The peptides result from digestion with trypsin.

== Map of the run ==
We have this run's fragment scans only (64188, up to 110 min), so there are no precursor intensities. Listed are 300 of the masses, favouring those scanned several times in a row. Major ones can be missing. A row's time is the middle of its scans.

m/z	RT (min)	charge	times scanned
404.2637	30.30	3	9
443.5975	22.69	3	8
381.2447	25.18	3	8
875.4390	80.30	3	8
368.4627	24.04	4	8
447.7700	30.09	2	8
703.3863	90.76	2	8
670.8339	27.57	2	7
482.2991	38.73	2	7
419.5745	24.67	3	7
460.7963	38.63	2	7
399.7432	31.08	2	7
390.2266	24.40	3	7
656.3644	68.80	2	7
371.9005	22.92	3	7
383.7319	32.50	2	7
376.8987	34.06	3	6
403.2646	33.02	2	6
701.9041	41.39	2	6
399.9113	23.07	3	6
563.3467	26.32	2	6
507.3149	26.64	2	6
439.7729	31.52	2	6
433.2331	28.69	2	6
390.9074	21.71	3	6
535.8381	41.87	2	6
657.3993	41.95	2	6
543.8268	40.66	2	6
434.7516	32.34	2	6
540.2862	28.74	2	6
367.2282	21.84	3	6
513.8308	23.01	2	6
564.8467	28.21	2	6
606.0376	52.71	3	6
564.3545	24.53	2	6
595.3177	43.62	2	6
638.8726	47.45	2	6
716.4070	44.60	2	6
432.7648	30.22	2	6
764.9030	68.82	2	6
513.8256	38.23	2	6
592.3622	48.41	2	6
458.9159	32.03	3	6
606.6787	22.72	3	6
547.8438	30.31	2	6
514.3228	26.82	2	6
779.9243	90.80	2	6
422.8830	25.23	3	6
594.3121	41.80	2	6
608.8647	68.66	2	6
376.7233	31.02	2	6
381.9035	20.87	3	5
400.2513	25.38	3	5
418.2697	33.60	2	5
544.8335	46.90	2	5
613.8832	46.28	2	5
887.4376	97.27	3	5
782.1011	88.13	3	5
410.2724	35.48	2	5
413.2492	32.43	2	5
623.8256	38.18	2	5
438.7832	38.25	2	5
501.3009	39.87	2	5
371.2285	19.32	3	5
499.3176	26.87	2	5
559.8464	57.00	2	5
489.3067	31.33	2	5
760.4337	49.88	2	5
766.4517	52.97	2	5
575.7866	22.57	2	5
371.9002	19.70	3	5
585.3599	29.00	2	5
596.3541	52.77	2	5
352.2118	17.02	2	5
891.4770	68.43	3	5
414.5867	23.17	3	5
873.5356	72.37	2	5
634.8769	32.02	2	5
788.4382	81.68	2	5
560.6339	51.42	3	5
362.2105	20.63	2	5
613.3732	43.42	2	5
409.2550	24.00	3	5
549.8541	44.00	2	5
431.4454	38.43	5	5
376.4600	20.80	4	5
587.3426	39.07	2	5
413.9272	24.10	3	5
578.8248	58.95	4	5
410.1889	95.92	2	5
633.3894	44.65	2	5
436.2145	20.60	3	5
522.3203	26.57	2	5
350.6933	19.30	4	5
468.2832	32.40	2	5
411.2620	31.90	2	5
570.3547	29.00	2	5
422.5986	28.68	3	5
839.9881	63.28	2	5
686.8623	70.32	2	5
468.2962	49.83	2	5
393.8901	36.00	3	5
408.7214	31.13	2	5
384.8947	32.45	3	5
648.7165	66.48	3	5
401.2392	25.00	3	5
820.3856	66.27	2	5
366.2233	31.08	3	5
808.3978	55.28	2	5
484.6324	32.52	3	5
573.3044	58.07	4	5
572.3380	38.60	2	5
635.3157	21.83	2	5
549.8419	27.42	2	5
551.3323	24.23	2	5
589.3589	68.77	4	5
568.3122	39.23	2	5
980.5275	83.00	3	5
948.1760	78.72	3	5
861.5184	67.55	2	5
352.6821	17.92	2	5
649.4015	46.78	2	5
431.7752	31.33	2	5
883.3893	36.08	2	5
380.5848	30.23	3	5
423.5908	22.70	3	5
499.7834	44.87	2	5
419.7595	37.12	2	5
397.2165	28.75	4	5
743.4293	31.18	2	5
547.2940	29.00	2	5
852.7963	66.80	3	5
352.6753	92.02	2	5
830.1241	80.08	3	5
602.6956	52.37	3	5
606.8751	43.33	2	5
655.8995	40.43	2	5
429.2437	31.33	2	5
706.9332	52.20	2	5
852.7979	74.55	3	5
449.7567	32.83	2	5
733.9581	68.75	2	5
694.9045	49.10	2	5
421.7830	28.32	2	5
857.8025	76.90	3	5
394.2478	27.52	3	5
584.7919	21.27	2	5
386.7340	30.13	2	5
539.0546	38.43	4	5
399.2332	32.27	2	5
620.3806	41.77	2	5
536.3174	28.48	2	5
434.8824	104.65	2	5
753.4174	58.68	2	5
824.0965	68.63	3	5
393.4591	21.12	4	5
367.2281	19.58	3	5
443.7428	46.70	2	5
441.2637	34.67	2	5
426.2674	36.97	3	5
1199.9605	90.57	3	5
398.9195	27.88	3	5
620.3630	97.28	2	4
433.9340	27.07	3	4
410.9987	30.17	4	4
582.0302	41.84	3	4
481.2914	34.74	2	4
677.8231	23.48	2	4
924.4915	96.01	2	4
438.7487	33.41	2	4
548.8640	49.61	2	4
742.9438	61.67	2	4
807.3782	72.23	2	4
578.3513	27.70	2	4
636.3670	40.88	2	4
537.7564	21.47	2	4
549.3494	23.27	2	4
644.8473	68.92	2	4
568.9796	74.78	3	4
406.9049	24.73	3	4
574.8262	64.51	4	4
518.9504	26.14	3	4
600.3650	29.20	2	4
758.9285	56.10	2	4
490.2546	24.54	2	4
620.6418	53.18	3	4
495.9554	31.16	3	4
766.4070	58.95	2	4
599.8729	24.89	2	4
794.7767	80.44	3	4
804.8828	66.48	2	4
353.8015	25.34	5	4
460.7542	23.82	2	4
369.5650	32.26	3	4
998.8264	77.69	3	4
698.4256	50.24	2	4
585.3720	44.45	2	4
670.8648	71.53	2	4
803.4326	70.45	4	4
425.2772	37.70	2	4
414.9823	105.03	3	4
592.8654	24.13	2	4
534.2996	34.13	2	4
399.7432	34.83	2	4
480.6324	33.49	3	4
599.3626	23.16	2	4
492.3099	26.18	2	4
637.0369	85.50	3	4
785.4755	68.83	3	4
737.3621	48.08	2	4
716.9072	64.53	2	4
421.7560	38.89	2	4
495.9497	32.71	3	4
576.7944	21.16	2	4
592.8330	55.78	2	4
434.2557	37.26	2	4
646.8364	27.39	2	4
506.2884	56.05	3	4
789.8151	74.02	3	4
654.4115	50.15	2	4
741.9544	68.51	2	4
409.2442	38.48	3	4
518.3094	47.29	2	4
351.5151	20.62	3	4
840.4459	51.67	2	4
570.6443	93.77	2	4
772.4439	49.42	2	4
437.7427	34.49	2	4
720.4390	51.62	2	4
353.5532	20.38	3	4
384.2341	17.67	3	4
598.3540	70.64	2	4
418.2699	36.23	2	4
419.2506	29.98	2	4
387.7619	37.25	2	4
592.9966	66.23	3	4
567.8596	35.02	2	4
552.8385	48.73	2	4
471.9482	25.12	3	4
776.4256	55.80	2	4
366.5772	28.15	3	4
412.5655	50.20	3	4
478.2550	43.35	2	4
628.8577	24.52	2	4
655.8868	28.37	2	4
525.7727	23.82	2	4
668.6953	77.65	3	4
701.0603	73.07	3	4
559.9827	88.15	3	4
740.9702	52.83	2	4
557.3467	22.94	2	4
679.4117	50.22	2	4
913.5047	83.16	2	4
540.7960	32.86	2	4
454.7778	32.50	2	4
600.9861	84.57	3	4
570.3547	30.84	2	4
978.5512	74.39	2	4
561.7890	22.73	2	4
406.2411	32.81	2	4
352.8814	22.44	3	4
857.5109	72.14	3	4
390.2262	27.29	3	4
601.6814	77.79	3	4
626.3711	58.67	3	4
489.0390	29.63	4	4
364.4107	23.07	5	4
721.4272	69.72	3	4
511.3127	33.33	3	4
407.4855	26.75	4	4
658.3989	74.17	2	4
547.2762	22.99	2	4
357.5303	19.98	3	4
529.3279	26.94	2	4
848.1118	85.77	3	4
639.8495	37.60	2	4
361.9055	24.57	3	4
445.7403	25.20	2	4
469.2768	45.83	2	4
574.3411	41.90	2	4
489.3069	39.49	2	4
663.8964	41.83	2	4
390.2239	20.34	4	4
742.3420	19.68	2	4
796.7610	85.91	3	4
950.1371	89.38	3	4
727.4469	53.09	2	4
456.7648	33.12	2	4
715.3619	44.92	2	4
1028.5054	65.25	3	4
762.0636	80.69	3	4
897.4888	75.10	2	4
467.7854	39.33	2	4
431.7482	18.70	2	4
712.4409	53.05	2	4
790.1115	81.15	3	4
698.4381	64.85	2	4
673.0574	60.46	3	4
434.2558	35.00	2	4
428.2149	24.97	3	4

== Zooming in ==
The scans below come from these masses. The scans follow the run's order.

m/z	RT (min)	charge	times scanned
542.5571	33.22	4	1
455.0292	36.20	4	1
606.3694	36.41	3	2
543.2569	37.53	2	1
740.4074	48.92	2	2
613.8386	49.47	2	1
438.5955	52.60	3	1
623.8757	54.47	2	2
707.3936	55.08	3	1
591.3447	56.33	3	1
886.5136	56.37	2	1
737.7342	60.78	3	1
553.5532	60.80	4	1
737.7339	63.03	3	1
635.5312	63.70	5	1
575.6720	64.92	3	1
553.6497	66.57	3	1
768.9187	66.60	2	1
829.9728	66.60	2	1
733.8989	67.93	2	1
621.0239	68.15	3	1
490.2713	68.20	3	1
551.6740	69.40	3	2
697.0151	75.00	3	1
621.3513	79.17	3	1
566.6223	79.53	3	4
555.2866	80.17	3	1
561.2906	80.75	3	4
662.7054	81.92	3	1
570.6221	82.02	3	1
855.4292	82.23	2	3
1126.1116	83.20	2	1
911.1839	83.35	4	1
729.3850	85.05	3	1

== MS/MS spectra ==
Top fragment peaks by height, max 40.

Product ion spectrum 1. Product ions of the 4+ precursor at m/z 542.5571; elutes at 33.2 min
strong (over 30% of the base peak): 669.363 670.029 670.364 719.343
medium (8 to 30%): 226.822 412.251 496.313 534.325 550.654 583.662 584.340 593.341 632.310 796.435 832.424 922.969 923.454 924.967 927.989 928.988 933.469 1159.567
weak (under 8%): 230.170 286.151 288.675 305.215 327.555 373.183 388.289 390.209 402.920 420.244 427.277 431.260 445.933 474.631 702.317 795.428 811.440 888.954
Annotated peaks: y3 +SQR at 390.209, y6 +GGQ at 632.310, y7 +S at 719.343, y8 +L at 832.424, y9 +T at 933.469, y11 +PE at 1159.567, y12(2+) +K[TMTpro] at 796.435, b1 +[TMTpro]-D at 420.244, b2(2+) +R at 288.675, b5(3+) +K[TMTpro]PE at 412.251, b6(3+) +T at 445.933, b10(3+) at 550.654, b11(3+) +Q at 593.341, y2-17 at 286.151, y3-17 at 373.183, y7-17 at 702.317, b3-17(2+) at 496.313, intact tag at 305.215
Hits:
- [TMTpro]-DRK[TMTpro]PETLSGGQSQR, confident

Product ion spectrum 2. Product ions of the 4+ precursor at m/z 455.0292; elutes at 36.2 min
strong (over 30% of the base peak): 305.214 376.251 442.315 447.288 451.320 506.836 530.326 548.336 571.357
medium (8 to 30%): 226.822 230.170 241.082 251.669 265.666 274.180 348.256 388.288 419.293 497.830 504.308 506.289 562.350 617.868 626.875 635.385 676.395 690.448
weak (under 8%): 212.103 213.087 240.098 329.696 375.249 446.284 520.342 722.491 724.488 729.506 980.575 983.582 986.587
Annotated peaks: y1 +K[TMTpro] at 451.320, y2(2+) +K[TMTpro] at 442.315, y3(2+) +E at 506.836, y4(2+) +E at 571.357, y5(2+) +Q at 635.385, b1 +[TMTpro]-A at 376.251, b2 +A at 447.288, b3 +T at 548.336, b4 +Q at 676.395, y3-18(2+) at 497.830, y4-18(2+) at 562.350, y5-17(2+) at 626.875, b3-18 at 530.326, a1 at 348.256, a2 at 419.293, a3 at 520.342, intact tag at 305.214
Hits:
- [TMTpro]-AATQEEK[TMTpro]K[TMTpro], confident

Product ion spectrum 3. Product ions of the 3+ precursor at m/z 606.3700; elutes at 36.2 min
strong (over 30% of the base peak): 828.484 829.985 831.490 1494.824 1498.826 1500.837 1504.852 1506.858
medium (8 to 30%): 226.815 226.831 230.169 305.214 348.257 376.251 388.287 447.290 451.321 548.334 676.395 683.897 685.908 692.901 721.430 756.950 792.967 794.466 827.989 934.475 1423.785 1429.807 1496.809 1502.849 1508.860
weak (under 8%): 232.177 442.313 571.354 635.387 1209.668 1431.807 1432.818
The same neutral mass as scan 2, at another charge and at about the same time. The peaks in common include scan 2's b1, b2, b3, b4, y1, y2(2+), y4(2+) and y5(2+).
Annotated peaks: y1 +K[TMTpro] at 451.321, y2(2+) +K[TMTpro] at 442.313, y4(2+) +EE at 571.354, y5(2+) +Q at 635.387, y6(2+) +T at 685.908, y7(2+) +A at 721.430, b1 +[TMTpro]-A at 376.251, b2 +A at 447.290, b3 +T at 548.334, b4 +Q at 676.395, b6 +EE at 934.475, b7(2+) +K[TMTpro] at 683.897, a1 at 348.257, intact tag at 305.214
Hits:
- [TMTpro]-AATQEEK[TMTpro]K[TMTpro], confident

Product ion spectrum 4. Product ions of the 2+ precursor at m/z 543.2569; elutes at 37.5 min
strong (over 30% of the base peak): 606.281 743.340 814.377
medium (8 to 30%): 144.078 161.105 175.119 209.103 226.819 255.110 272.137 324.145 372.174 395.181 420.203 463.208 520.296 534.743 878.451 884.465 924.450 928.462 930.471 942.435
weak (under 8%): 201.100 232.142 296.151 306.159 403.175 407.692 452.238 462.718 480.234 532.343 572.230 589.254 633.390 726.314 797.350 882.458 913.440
Annotated peaks: no ion series assigned
Hits: no confident match

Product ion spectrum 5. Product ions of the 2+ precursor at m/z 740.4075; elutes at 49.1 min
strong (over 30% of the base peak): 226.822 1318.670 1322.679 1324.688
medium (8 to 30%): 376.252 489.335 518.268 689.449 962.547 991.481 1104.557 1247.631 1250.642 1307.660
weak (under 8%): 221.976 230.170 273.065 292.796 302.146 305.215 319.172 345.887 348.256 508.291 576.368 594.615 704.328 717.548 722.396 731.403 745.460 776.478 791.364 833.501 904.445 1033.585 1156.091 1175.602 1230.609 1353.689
Annotated peaks: y3 +SGR at 319.172, y5 +AQ at 518.268, y7 +GE at 704.328, y8 +S at 791.364, y9 +L at 904.445, y10 +S at 991.481, y11 +I at 1104.557, b1 +[TMTpro]-A at 376.252, b2 +I at 489.335, b3 +S at 576.368, b4 +L at 689.449, b5 +S at 776.478, b6 +G at 833.501, b7 +E at 962.547, b8 +A at 1033.585, y3-17 at 302.146, a1 at 348.256, prec-18(2+) at 731.403, intact tag at 305.215
Hits:
- [TMTpro]-AISLSGEAQSGR, confident

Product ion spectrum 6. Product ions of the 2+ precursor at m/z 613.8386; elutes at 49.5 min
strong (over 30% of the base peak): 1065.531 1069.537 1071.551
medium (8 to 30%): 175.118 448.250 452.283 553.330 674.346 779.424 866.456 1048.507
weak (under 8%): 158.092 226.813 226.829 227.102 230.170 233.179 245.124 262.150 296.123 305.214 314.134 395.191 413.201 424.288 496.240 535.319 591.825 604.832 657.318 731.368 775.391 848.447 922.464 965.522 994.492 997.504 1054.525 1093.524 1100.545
Annotated peaks: y1 +R at 175.118, y2 +S at 262.150, y4 +SV at 448.250, y6 +PE at 674.346, y7 +T at 775.391, b1 +[TMTpro]-F at 452.283, b2 +T at 553.330, b4 +PE at 779.424, b5 +S at 866.456, b6 +V at 965.522, y1-17 at 158.092, y2-17 at 245.124, y6-17 at 657.318, b2-18 at 535.319, b5-18 at 848.447, a1 at 424.288, prec-18(2+) at 604.832, internal PES-18 at 296.123, internal PES at 314.134, internal PESV at 413.201, intact tag at 305.214
Hits:
- [TMTpro]-FTPESVSR, confident

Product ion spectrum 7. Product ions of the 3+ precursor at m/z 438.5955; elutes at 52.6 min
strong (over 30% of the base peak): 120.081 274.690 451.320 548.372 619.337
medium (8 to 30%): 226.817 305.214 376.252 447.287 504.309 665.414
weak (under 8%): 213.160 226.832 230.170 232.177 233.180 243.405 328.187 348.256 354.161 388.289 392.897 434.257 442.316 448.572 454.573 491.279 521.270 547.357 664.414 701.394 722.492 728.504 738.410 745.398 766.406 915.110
Annotated peaks: y1 +K[TMTpro] at 451.320, y2 +P at 548.372, y2(2+) at 274.690, b1 +[TMTpro]-A at 376.252, b2 +A at 447.287, b3 +G at 504.309, b4 +D at 619.337, b5 +F at 766.406, a1 at 348.256, a5 at 738.410, Imm-F at 120.081, intact tag at 305.214
Hits:
- [TMTpro]-AAGDFPK[TMTpro], confident

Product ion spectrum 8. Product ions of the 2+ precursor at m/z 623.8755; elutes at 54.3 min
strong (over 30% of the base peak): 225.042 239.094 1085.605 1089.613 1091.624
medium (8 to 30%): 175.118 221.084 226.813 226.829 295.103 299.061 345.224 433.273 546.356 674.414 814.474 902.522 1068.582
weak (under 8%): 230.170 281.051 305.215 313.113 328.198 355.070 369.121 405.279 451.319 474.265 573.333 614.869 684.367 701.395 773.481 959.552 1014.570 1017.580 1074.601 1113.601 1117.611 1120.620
Annotated peaks: y1 +R at 175.118, y3 +GL at 345.224, y4 +E at 474.265, y5 +V at 573.333, y6 +Q at 701.395, y7 +I at 814.474, b1 +[TMTpro]-Q at 433.273, b2 +I at 546.356, b3 +Q at 674.414, b4 +V at 773.481, b5 +E at 902.522, b6 +G at 959.552, y3-17 at 328.198, y6-17 at 684.367, a1 at 405.279, prec-18(2+) at 614.869, intact tag at 305.215
Hits:
- [TMTpro]-QIQVEGLR, confident

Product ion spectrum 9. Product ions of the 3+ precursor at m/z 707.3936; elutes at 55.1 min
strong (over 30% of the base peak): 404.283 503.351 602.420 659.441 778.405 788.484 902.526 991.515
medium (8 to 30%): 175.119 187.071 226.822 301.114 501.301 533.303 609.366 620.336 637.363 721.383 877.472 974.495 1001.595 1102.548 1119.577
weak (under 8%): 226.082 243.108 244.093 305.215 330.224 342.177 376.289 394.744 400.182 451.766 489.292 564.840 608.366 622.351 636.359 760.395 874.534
Annotated peaks: y1 +R at 175.119, y5 at 533.303, y6 +S at 620.336, y7 +T at 721.383, y8 +G at 778.405, y9 +V at 877.472, y10 +N at 991.515, y11 +Q at 1119.577, b1 +[TMTpro]-V at 404.283, b2 +V at 503.351, b3 +V at 602.420, b4 +G at 659.441, b5 +E at 788.484, b6 +N at 902.526, b7 +V at 1001.595, y8-18 at 760.395, y10-17 at 974.495, y11-17 at 1102.548, a1 at 376.289, a6 at 874.534, internal GE at 187.071, internal EN-18 at 226.082, internal QN at 243.108, internal EN at 244.093, internal GEN at 301.114, internal NVQ at 342.177, internal VGEN at 400.182, intact tag at 305.215
Hits:
- [TMTpro]-VVVGENVQNVGTSGTTVR, confident

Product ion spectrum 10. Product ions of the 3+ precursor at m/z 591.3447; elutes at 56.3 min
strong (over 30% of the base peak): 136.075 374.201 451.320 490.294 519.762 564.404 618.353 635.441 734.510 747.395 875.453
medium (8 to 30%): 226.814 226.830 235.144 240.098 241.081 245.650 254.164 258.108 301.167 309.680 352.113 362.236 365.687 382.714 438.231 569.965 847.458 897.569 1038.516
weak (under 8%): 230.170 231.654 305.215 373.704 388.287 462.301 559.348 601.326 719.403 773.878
Annotated peaks: y1 +K[TMTpro] at 451.320, y2 +L at 564.404, y3 +A at 635.441, y4 +V at 734.510, y5 +Y at 897.569, b1 +[TMTpro]-G at 362.236, b2 +Q at 490.294, b3 +Q at 618.353, b4 +E at 747.395, b5 +Q at 875.453, b6 +Y at 1038.516, b3-17 at 601.326, a2 at 462.301, a4 at 719.403, a5 at 847.458, internal QE-18 at 240.098, internal QE at 258.108, Imm-Y at 136.075, intact tag at 305.215
Hits:
- [TMTpro]-GQQEQYVALK[TMTpro], confident

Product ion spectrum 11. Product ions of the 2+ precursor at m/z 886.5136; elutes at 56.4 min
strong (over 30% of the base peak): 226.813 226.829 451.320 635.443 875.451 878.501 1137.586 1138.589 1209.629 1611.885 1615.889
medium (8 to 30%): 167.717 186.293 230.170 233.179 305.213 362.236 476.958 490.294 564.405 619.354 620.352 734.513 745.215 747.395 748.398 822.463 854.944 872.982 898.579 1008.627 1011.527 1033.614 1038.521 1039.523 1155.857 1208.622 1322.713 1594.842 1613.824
The same neutral mass as scan 10, in a different charge state and at about the same time. Shared peaks include scan 10's b2, b4, b5, b6, y1, y2, y3 and y4.
Annotated peaks: y1 +K[TMTpro] at 451.320, y2 +L at 564.405, y3 +A at 635.443, y4 +V at 734.513, b1 +[TMTpro]-G at 362.236, b2 +Q at 490.294, b4 +QE at 747.395, b5 +Q at 875.451, b6 +Y at 1038.521, b7 +V at 1137.586, b8 +A at 1208.622, intact tag at 305.213, b6 isotope at 1039.523, b8 isotope at 1209.629
Hits:
- [TMTpro]-GQQEQYVALK[TMTpro], confident

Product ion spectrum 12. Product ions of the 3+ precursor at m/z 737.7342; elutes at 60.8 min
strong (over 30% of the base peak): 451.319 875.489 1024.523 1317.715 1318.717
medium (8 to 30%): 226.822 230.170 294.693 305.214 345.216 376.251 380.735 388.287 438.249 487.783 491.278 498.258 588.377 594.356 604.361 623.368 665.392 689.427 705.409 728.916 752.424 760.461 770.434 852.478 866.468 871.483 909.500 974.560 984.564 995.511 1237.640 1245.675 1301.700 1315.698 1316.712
Annotated peaks: y1 +K[TMTpro] at 451.319, y2 +H at 588.377, y2(2+) at 294.693, y3 +T at 689.427, y3(2+) at 345.216, y4 +A at 760.461, y4(2+) at 380.735, y5 +N[Deamidated] at 875.489, y5(2+) at 438.249, y6 +V at 974.560, y6(2+) at 487.783, b1 +[TMTpro]-A at 376.251, b3 +FA at 594.356, b4 +A at 665.392, b5 +S at 752.424, b6 +N at 866.468, b7 +E at 995.511, b9 +LE at 1237.640, intact tag at 305.214
Hits:
- [TMTpro]-AFAASNELEVN[Deamidated]ATHK[TMTpro], confident

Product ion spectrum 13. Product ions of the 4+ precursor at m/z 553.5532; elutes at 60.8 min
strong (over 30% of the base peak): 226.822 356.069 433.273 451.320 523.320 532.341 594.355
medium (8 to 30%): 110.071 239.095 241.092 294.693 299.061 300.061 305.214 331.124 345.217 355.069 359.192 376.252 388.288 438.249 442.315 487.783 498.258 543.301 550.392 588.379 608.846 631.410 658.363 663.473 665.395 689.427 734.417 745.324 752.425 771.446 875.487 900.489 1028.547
Same neutral mass as scan 12, in a different charge state and at about the same time. Recurring here: scan 12's y1, y2, y2(2+), y3, y3(2+), y5, y5(2+) and y6(2+).
Annotated peaks: y1 +K[TMTpro] at 451.320, y2 +H at 588.379, y2(2+) at 294.693, y3 +T at 689.427, y3(2+) at 345.217, y5 +N[Deamidated]A at 875.487, y5(2+) at 438.249, y6(2+) +V at 487.783, y8(2+) +LE at 608.846, b1 +[TMTpro]-A at 376.252, b2 +F at 523.320, b3 +A at 594.355, b4 +A at 665.395, b5 +S at 752.425, y7-18(2+) at 543.301, b5-18 at 734.417, internal SNE at 331.124, Imm-H at 110.071, intact tag at 305.214
Hits:
- [TMTpro]-AFAASNELEVN[Deamidated]ATHK[TMTpro], probable

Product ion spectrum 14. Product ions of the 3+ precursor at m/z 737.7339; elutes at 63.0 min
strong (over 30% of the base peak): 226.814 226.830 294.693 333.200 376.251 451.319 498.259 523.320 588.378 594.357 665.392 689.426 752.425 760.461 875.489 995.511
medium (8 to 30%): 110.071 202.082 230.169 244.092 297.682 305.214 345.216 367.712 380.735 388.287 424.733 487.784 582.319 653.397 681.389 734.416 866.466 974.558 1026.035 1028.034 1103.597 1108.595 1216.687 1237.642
Same precursor as scan 12, but 2 min later. Shared peaks include that scan's y2(2+), y3, y3(2+), y4, y4(2+), y5, y6 and y6(2+).
Annotated peaks: y1 +K[TMTpro] at 451.319, y2 +H at 588.378, y2(2+) at 294.693, y3 +T at 689.426, y3(2+) at 345.216, y4 +A at 760.461, y4(2+) at 380.735, y5 +N[Deamidated] at 875.489, y6 +V at 974.558, y6(2+) at 487.784, y7 +E at 1103.597, y8 +L at 1216.687, b1 +[TMTpro]-A at 376.251, b2 +F at 523.320, b3 +A at 594.357, b4 +A at 665.392, b5 +S at 752.425, b6 +N at 866.466, b7 +E at 995.511, b8 +L at 1108.595, b9 +E at 1237.642, b5-18 at 734.416, internal SN at 202.082, internal NE at 244.092, Imm-H at 110.071, intact tag at 305.214
Hits:
- [TMTpro]-AFAASNELEVN[Deamidated]ATHK[TMTpro], confident

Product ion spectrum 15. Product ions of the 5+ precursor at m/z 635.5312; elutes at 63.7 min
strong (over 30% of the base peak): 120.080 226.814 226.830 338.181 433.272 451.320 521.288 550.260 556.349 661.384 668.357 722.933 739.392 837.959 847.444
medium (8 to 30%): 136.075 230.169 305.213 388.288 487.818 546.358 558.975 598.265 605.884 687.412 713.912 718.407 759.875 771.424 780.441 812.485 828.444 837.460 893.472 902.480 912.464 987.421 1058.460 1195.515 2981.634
Annotated peaks: y2 +YR at 338.181, y4 +PD at 550.260, y8 at 987.421, y9 +A at 1058.460, y10 +H at 1195.515, y10(2+) at 598.265, y13(2+) +PLL at 759.875, b1 +[TMTpro]-Q at 433.272, b2 +I at 546.358, b3 +D at 661.384, b4 +G at 718.407, b5 +E at 847.444, b7(2+) +FK[TMTpro] at 713.912, b8(2+) +D at 771.424, b9(2+) +N at 828.444, Imm-F at 120.080, Imm-Y at 136.075, intact tag at 305.213
Hits:
- [TMTpro]-QIDGEFK[TMTpro]DNPLLHAGHNEPDYR, confident

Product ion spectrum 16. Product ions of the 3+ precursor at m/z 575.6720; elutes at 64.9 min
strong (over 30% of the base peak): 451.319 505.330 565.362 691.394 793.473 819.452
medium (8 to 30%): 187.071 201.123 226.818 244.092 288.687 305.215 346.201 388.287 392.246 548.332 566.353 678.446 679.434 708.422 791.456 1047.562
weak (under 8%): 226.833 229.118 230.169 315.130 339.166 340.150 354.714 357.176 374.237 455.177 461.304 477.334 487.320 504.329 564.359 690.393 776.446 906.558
Annotated peaks: y1 +K[TMTpro] at 451.319, y2 +N at 565.362, y3 +I at 678.446, y4 +D at 793.473, y5 +I at 906.558, b1 +[TMTpro]-S at 392.246, b2 +I at 505.330, b4 +AD at 691.394, b5 +Q at 819.452, b7 +ID at 1047.562, y2-17 at 548.332, y4-17 at 776.446, b2-18 at 487.320, a2 at 477.334, a5 at 791.456, internal AD at 187.071, internal ID-28 at 201.123, internal ID at 229.118, internal DQ at 244.092, internal ADQ at 315.130, internal DQI at 357.176, intact tag at 305.215
Hits:
- [TMTpro]-SIADQIDINK[TMTpro], confident

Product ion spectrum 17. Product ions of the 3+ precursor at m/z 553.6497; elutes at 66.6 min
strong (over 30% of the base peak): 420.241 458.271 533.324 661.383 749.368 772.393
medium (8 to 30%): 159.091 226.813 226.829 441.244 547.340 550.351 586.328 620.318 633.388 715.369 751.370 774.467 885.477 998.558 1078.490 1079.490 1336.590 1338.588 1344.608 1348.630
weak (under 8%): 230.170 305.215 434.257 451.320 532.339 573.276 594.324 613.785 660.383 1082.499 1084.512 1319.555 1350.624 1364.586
Annotated peaks: y4 at 458.271, y5 +Q at 586.328, y6 +E at 715.369, y7 +G at 772.393, y8 +L at 885.477, y9 +I at 998.558, b1 +[TMTpro]-D at 420.241, b2 +L at 533.324, b3 +Q at 661.383, b4 +I at 774.467, y4-17 at 441.244, a3 at 633.388, intact tag at 305.215
Hits:
- [TMTpro]-DLQILGEQPVSR, confident

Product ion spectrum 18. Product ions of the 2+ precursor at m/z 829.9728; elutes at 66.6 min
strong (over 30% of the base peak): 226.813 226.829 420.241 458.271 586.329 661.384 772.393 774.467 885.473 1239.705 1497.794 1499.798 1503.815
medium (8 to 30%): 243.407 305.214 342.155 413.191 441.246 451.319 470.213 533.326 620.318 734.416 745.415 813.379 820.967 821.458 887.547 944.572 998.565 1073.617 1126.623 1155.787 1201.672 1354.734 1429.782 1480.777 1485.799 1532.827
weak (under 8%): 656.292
The same neutral mass as scan 17, at another charge and at about the same time. Shared peaks include that scan's b2, b3, b4, y4, y5, y7, y8 and y9.
Annotated peaks: y4 at 458.271, y5 +Q at 586.329, y7 +GE at 772.393, y8 +L at 885.473, y9 +I at 998.565, y10 +Q at 1126.623, y11 +L at 1239.705, b1 +[TMTpro]-D at 420.241, b2 +L at 533.326, b3 +Q at 661.384, b4 +I at 774.467, b5 +L at 887.547, b6 +G at 944.572, b7 +E at 1073.617, b8 +Q at 1201.672, y4-17 at 441.246, prec-18(2+) at 820.967, prec-17(2+) at 821.458, intact tag at 305.214
Hits:
- [TMTpro]-DLQILGEQPVSR, confident

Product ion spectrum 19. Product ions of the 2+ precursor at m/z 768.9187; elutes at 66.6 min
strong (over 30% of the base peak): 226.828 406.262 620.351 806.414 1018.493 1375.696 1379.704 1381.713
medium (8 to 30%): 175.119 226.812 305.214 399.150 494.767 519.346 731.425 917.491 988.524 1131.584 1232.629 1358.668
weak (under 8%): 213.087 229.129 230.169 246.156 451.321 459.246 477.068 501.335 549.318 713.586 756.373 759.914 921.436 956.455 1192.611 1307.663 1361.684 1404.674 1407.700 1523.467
Annotated peaks: y1 +R at 175.119, y2 +A at 246.156, y5 +FGV at 549.318, y6 +A at 620.351, y8 +AD at 806.414, y9 +D at 921.436, y10 +P at 1018.493, y11 +L at 1131.584, b1 +[TMTpro]-T at 406.262, b2 +L at 519.346, b4 +PD at 731.425, b6 +AD at 917.491, b7 +A at 988.524, b9 +FG at 1192.611, y2-17 at 229.129, b2-18 at 501.335, prec-18(2+) at 759.914, internal PD at 213.087, internal PDAD at 399.150, intact tag at 305.214
Hits:
- [TMTpro]-TLPDADAFGVAR, confident

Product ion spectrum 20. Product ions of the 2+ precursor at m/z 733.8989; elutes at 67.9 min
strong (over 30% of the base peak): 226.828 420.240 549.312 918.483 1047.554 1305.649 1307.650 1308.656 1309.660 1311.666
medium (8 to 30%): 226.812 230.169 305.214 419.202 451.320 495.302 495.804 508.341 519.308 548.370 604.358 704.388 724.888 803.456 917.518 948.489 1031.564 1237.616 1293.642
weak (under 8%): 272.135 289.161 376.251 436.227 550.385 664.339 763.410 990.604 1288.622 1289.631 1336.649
Annotated peaks: y3 +GGR at 289.161, y4 +F at 436.227, y5 +I at 549.312, y6 +D at 664.339, y7 +V at 763.410, y9 +GQ at 948.489, y10 +V at 1047.554, b1 +[TMTpro]-D at 420.240, b2 +V at 519.308, b4 +GQ at 704.388, b5 +V at 803.456, b6 +D at 918.483, b7 +I at 1031.564, y3-17 at 272.135, y4-17 at 419.202, prec-18(2+) at 724.888, intact tag at 305.214
Hits:
- [TMTpro]-DVGQVDIFGGR, confident

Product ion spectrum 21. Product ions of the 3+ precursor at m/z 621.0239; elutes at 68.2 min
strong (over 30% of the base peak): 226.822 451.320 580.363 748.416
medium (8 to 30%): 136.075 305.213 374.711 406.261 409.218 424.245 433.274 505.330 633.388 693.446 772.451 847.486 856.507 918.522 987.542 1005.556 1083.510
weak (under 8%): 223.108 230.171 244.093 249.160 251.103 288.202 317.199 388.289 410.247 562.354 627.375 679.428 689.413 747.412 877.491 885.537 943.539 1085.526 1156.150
Annotated peaks: y1 +K[TMTpro] at 451.320, y2 +E at 580.363, y3 +L at 693.446, y4 +Y at 856.507, y5 +S at 943.539, b1 +[TMTpro]-T at 406.261, b2 +V at 505.330, b3 +Q at 633.388, b4 +D at 748.416, b5 +V at 847.486, b6 +A at 918.522, b7 +S at 1005.556, y2-18 at 562.354, b7-18 at 987.542, internal SY-28 at 223.108, internal QD at 244.093, internal SY at 251.103, Imm-Y at 136.075, intact tag at 305.213
Hits:
- [TMTpro]-TVQDVASYLEK[TMTpro], confident

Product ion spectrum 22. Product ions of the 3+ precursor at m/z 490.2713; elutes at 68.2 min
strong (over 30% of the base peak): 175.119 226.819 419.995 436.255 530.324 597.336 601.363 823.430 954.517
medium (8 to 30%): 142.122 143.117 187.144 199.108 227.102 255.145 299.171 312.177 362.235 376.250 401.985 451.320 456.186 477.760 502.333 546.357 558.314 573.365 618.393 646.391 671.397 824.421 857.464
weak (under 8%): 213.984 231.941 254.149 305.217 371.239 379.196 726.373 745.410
Annotated peaks: no ion series assigned
Hits: no peptide assigned

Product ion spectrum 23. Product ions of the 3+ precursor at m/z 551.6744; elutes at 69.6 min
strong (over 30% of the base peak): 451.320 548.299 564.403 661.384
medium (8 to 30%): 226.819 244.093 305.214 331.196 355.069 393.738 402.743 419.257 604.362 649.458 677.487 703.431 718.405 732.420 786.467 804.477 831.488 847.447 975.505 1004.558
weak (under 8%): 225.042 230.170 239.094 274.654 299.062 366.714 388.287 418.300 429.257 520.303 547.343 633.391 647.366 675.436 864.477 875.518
Annotated peaks: y1 +K[TMTpro] at 451.320, y3 +VV at 649.458, b1 +[TMTpro]-L at 418.300, b2 +E at 547.343, b3 +G at 604.362, b4 +V at 703.431, b5 +T at 804.477, b6 +A at 875.518, b7 +E at 1004.558, b5-18 at 786.467, a4 at 675.436, intact tag at 305.214
Hits:
- [TMTpro]-LEGVTAEVVK[TMTpro], confident

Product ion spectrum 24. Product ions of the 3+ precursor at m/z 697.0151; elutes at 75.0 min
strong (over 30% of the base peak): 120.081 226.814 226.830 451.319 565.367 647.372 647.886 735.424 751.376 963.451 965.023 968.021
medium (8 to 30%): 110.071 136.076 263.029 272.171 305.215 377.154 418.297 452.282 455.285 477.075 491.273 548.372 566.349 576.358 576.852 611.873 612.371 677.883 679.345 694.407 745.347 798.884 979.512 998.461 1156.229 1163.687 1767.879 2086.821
Annotated peaks: y6 at 751.376, y8 +PD at 963.451, b1 +[TMTpro]-F at 452.282, b2 +L at 565.367, b3 +E at 694.407, b6 +NGN at 979.512, Imm-F at 120.081, Imm-Y at 136.076, intact tag at 305.215
Hits:
- [TMTpro]-FLENGNFPDGEYINR, probable

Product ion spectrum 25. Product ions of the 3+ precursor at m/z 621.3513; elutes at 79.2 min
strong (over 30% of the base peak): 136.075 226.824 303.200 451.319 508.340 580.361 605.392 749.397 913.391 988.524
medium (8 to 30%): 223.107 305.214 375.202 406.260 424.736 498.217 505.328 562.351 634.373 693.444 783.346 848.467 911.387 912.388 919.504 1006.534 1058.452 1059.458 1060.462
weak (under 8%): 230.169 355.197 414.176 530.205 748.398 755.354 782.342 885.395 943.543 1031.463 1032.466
Relative to scan 21, this peptide measures about 0.98 Da heavier. Recurring here: scan 21's b1, b2, y1, y2, y3 and y5. Moved by the same mass: that scan's b3 to 634.373, b4 to 749.397, b5 to 848.467, b6 to 919.504, b7 to 1006.534.
Annotated peaks: y1 +K[TMTpro] at 451.319, y2 +E at 580.361, y3 +L at 693.444, y5 +SY at 943.543, b1 +[TMTpro]-T at 406.260, b2 +V at 505.328, b3 +Q[Deamidated] at 634.373, b4 +D at 749.397, b5 +V at 848.467, b6 +A at 919.504, b7 +S at 1006.534, y2-18 at 562.351, b7-18 at 988.524, Imm-Y at 136.075, intact tag at 305.214
Hits:
- [TMTpro]-TVQ[Deamidated]DVASYLEK[TMTpro], confident

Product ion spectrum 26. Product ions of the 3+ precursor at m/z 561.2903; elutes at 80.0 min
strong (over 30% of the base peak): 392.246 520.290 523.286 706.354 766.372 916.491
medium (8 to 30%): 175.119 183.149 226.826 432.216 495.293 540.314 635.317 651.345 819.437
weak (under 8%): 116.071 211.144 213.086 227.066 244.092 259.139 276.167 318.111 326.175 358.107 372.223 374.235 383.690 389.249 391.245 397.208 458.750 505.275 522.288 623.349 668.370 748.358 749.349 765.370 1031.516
Annotated peaks: y1 +R at 175.119, y2 +T at 276.167, y3 +L at 389.249, y4 +M at 520.290, y5 +D at 635.317, y6 +A at 706.354, y7 +I at 819.437, y8 +P at 916.491, y8(2+) at 458.750, y9 +D at 1031.516, b1 +[TMTpro]-S at 392.246, b2 +M at 523.286, b3 +Q at 651.345, b4 +D at 766.372, y2-17 at 259.139, y3-17 at 372.223, b2-18 at 505.275, b4-18 at 748.358, b4-17 at 749.349, a2 at 495.293, a3 at 623.349, internal PI-28 at 183.149, internal PI at 211.144, internal DP at 213.086, internal QD at 244.092, internal ADM at 318.111, internal DPIA at 397.208
Hits:
- [TMTpro]-SMQDPIADMLTR, confident

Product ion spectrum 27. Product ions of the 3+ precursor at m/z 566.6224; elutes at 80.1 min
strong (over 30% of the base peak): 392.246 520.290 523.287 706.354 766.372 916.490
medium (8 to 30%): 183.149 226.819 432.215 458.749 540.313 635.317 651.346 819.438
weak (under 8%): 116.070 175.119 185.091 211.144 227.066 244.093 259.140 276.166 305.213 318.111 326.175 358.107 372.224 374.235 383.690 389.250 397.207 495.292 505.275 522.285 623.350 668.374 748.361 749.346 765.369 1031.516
Against scan 26, the neutral mass is about 16.00 Da heavier. Recurring here: scan 26's b4, y1, y2, y3, y4, y5, y6 and y7.
Annotated peaks: y1 +R at 175.119, y2 +T at 276.166, y3 +L at 389.250, y4 +M at 520.290, y5 +D at 635.317, y6 +A at 706.354, y7 +I at 819.438, b1 +[TMTpro]-S at 392.246, b2 +M at 523.287, b3 +Q at 651.346, b4 +D at 766.372, y2-17 at 259.140, y3-17 at 372.224, b2-18 at 505.275, b4-18 at 748.361, b4-17 at 749.346, a2 at 495.292, a3 at 623.350, internal QD at 244.093, internal ADM at 318.111, intact tag at 305.213
Hits:
- [TMTpro]-SMQDP[Oxidation]IADMLTR, confident

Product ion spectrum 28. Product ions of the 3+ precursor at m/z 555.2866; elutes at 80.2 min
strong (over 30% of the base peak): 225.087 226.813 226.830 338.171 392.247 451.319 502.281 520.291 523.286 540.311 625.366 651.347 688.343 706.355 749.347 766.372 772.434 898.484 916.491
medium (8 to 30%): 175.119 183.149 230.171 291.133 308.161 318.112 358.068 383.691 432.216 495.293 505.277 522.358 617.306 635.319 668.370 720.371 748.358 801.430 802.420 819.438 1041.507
Annotated peaks: no ion series assigned
Hits: no reliable match

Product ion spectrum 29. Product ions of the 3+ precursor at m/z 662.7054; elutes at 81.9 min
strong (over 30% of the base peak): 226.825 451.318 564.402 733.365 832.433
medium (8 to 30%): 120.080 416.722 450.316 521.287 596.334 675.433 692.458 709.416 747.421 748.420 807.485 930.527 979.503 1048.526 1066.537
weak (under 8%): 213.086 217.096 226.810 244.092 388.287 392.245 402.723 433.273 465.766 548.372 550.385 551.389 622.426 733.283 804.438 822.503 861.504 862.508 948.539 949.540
Annotated peaks: y1 +K[TMTpro] at 451.318, y2 +L at 564.402, y3 +Q at 692.458, y4 +D at 807.485, b1 +[TMTpro]-S at 392.245, b2 +E at 521.287, b4 +PD at 733.365, b5 +V at 832.433, b6 +F at 979.503, b7 +S at 1066.537, y3-17 at 675.433, b7-18 at 1048.526, a5 at 804.438, internal PD at 213.086, internal DQ at 244.092, Imm-F at 120.080
Hits:
- [TMTpro]-SEPDVFSLDQLK[TMTpro], confident

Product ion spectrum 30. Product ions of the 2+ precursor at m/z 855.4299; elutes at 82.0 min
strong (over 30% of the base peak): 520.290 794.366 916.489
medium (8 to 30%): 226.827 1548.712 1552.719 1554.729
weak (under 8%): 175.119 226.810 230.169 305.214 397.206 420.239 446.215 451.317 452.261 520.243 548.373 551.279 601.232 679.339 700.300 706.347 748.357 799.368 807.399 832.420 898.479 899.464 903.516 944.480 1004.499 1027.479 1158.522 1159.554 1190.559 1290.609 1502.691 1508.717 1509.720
Against scan 26, this peptide measures about 28.00 Da heavier. Shared peaks include that scan's y1, y4, y6 and y8. Shifted by that mass: scan 26's b1 to 420.239, b2 to 551.279, b3 to 679.339, b4 to 794.366.
Annotated peaks: y1 +R at 175.119, y4 +MLT at 520.290, y6 +AD at 706.347, y8 +PI at 916.489, y11 +MQD at 1290.609, b1 +[TMTpro]-S[Formyl] at 420.239, b2 +M at 551.279, b3 +Q at 679.339, b4 +D at 794.366, b6 +PI at 1004.499, b8 +AD at 1190.559, y8-18 at 898.479, y8-17 at 899.464, internal DPIA at 397.206, intact tag at 305.214
Hits:
- [TMTpro]-S[Formyl]MQDPIADMLTR, probable

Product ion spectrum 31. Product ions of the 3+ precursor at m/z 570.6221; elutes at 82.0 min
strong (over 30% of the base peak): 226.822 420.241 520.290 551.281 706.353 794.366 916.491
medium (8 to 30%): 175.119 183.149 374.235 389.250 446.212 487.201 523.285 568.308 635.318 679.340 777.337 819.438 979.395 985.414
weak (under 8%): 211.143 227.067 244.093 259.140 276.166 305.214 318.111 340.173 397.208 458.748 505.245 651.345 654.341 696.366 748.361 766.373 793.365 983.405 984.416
The same neutral mass as scan 30, at another charge and at about the same time. Recurring here: that scan's b1, b2, b3, b4, y1, y4, y6 and y8.
Annotated peaks: y1 +R at 175.119, y2 +T at 276.166, y3 +L at 389.250, y4 +M at 520.290, y5 +D at 635.318, y6 +A at 706.353, y7 +I at 819.438, y8 +P at 916.491, y8(2+) at 458.748, b1 +[TMTpro]-S[Formyl] at 420.241, b2 +M at 551.281, b3 +Q at 679.340, b4 +D at 794.366, y2-17 at 259.140, b4-17 at 777.337, a2 at 523.285, a3 at 651.345, a4 at 766.373, internal PI-28 at 183.149, internal PI at 211.143, internal QD at 244.093, internal ADM at 318.111, internal DPIA at 397.208, intact tag at 305.214
Hits:
- [TMTpro]-S[Formyl]MQDPIADMLTR, probable

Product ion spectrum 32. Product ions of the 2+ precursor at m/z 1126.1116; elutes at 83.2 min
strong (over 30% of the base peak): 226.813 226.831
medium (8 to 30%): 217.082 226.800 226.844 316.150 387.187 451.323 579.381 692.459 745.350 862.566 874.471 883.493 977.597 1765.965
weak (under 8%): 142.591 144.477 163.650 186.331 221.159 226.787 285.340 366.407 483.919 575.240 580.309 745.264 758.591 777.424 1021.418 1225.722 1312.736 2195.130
Annotated peaks: y1 +K[TMTpro] at 451.323, y2 +Q at 579.381, y3 +I at 692.459, y5 +GI at 862.566, y6 +D at 977.597, y8 +TF at 1225.722, y9 +S at 1312.736, y14 at 1765.965, y14(2+) at 883.493, b2 +SE at 217.082, b3 +V at 316.150, b4 +A at 387.187, y14-18(2+) at 874.471
Hits:
- SEVAVPGIDASTFDGIIQK[TMTpro], confident

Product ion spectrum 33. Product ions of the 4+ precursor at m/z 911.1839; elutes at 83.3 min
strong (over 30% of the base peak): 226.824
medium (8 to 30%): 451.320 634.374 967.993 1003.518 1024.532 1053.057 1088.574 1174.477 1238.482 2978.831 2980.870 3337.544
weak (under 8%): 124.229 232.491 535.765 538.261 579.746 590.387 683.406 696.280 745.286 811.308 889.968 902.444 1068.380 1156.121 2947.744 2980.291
Annotated peaks: y5 at 696.280, y6 +D at 811.308, y10 at 1238.482, b3 +[TMTpro]-ITD at 634.374, b6 +FQD at 1024.532, b14(2+) at 967.993, b15(2+) +A at 1003.518, b16(2+) +V at 1053.057, b17(2+) +A at 1088.574, y10-64 at 1174.477
Hits:
- [TMTpro]-ITDFQDYQAIIGHQAVALDPNDTDQMDM[Oxidation]R, possible
- [TMTpro]-ITDFQDYQAIIGHQAVALDPNDTDQM[Oxidation]DMR, unlikely

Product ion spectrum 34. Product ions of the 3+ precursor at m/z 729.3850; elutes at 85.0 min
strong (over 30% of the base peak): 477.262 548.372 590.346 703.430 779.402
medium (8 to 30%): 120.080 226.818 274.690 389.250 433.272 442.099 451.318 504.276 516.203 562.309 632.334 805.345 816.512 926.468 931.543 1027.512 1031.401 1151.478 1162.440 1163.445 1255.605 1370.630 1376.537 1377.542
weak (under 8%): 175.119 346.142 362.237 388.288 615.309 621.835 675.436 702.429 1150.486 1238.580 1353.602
Annotated peaks: y1 +R at 175.119, y3 +TI at 389.250, y4 +D at 504.276, y5 +Q at 632.334, y6 +F at 779.402, y7 +F at 926.468, y8 +T at 1027.512, y11 +GGN at 1255.605, y12 +D at 1370.630, b1 +[TMTpro]-G at 362.237, b2 +D at 477.262, b3 +I at 590.346, b4 +I at 703.430, b5 +I at 816.512, b6 +D at 931.543, y5-17 at 615.309, y11-17 at 1238.580, y12-17 at 1353.602, a4 at 675.436, Imm-F at 120.080
Hits:
- [TMTpro]-GDIIIDGGNTFFQDTIR, confident

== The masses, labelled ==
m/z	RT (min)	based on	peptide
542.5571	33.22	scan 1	[TMTpro]-DRK[TMTpro]PETLSGGQSQR
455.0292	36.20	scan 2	[TMTpro]-AATQEEK[TMTpro]K[TMTpro]
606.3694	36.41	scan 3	[TMTpro]-AATQEEK[TMTpro]K[TMTpro]
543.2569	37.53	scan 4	not assigned
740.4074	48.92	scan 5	[TMTpro]-AISLSGEAQSGR
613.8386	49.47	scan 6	[TMTpro]-FTPESVSR
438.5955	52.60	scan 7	[TMTpro]-AAGDFPK[TMTpro]
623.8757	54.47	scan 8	[TMTpro]-QIQVEGLR
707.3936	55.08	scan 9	[TMTpro]-VVVGENVQNVGTSGTTVR
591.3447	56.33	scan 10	[TMTpro]-GQQEQYVALK[TMTpro]
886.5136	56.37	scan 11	[TMTpro]-GQQEQYVALK[TMTpro]
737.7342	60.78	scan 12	[TMTpro]-AFAASNELEVN[Deamidated]ATHK[TMTpro]
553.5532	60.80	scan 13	[TMTpro]-AFAASNELEVN[Deamidated]ATHK[TMTpro]
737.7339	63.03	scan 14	[TMTpro]-AFAASNELEVN[Deamidated]ATHK[TMTpro]
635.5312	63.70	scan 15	[TMTpro]-QIDGEFK[TMTpro]DNPLLHAGHNEPDYR
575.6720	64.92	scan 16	[TMTpro]-SIADQIDINK[TMTpro]
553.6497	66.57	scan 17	[TMTpro]-DLQILGEQPVSR
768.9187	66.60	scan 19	[TMTpro]-TLPDADAFGVAR
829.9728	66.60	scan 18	[TMTpro]-DLQILGEQPVSR
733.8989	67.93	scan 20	[TMTpro]-DVGQVDIFGGR
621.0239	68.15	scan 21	[TMTpro]-TVQDVASYLEK[TMTpro]
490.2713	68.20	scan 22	not assigned
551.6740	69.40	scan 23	[TMTpro]-LEGVTAEVVK[TMTpro]
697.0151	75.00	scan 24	[TMTpro]-FLENGNFPDGEYINR
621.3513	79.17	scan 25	[TMTpro]-TVQ[Deamidated]DVASYLEK[TMTpro]
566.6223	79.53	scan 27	[TMTpro]-SMQDP[Oxidation]IADMLTR
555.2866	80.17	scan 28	not assigned
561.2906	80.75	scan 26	[TMTpro]-SMQDPIADMLTR
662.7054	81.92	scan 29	[TMTpro]-SEPDVFSLDQLK[TMTpro]
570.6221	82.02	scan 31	[TMTpro]-S[Formyl]MQDPIADMLTR
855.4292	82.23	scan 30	[TMTpro]-S[Formyl]MQDPIADMLTR
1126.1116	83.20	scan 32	SEVAVPGIDASTFDGIIQK[TMTpro]
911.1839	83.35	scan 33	[TMTpro]-ITDFQDYQAIIGHQAVALDPNDTDQMDM[Oxidation]R (site uncertain)
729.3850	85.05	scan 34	[TMTpro]-GDIIIDGGNTFFQDTIR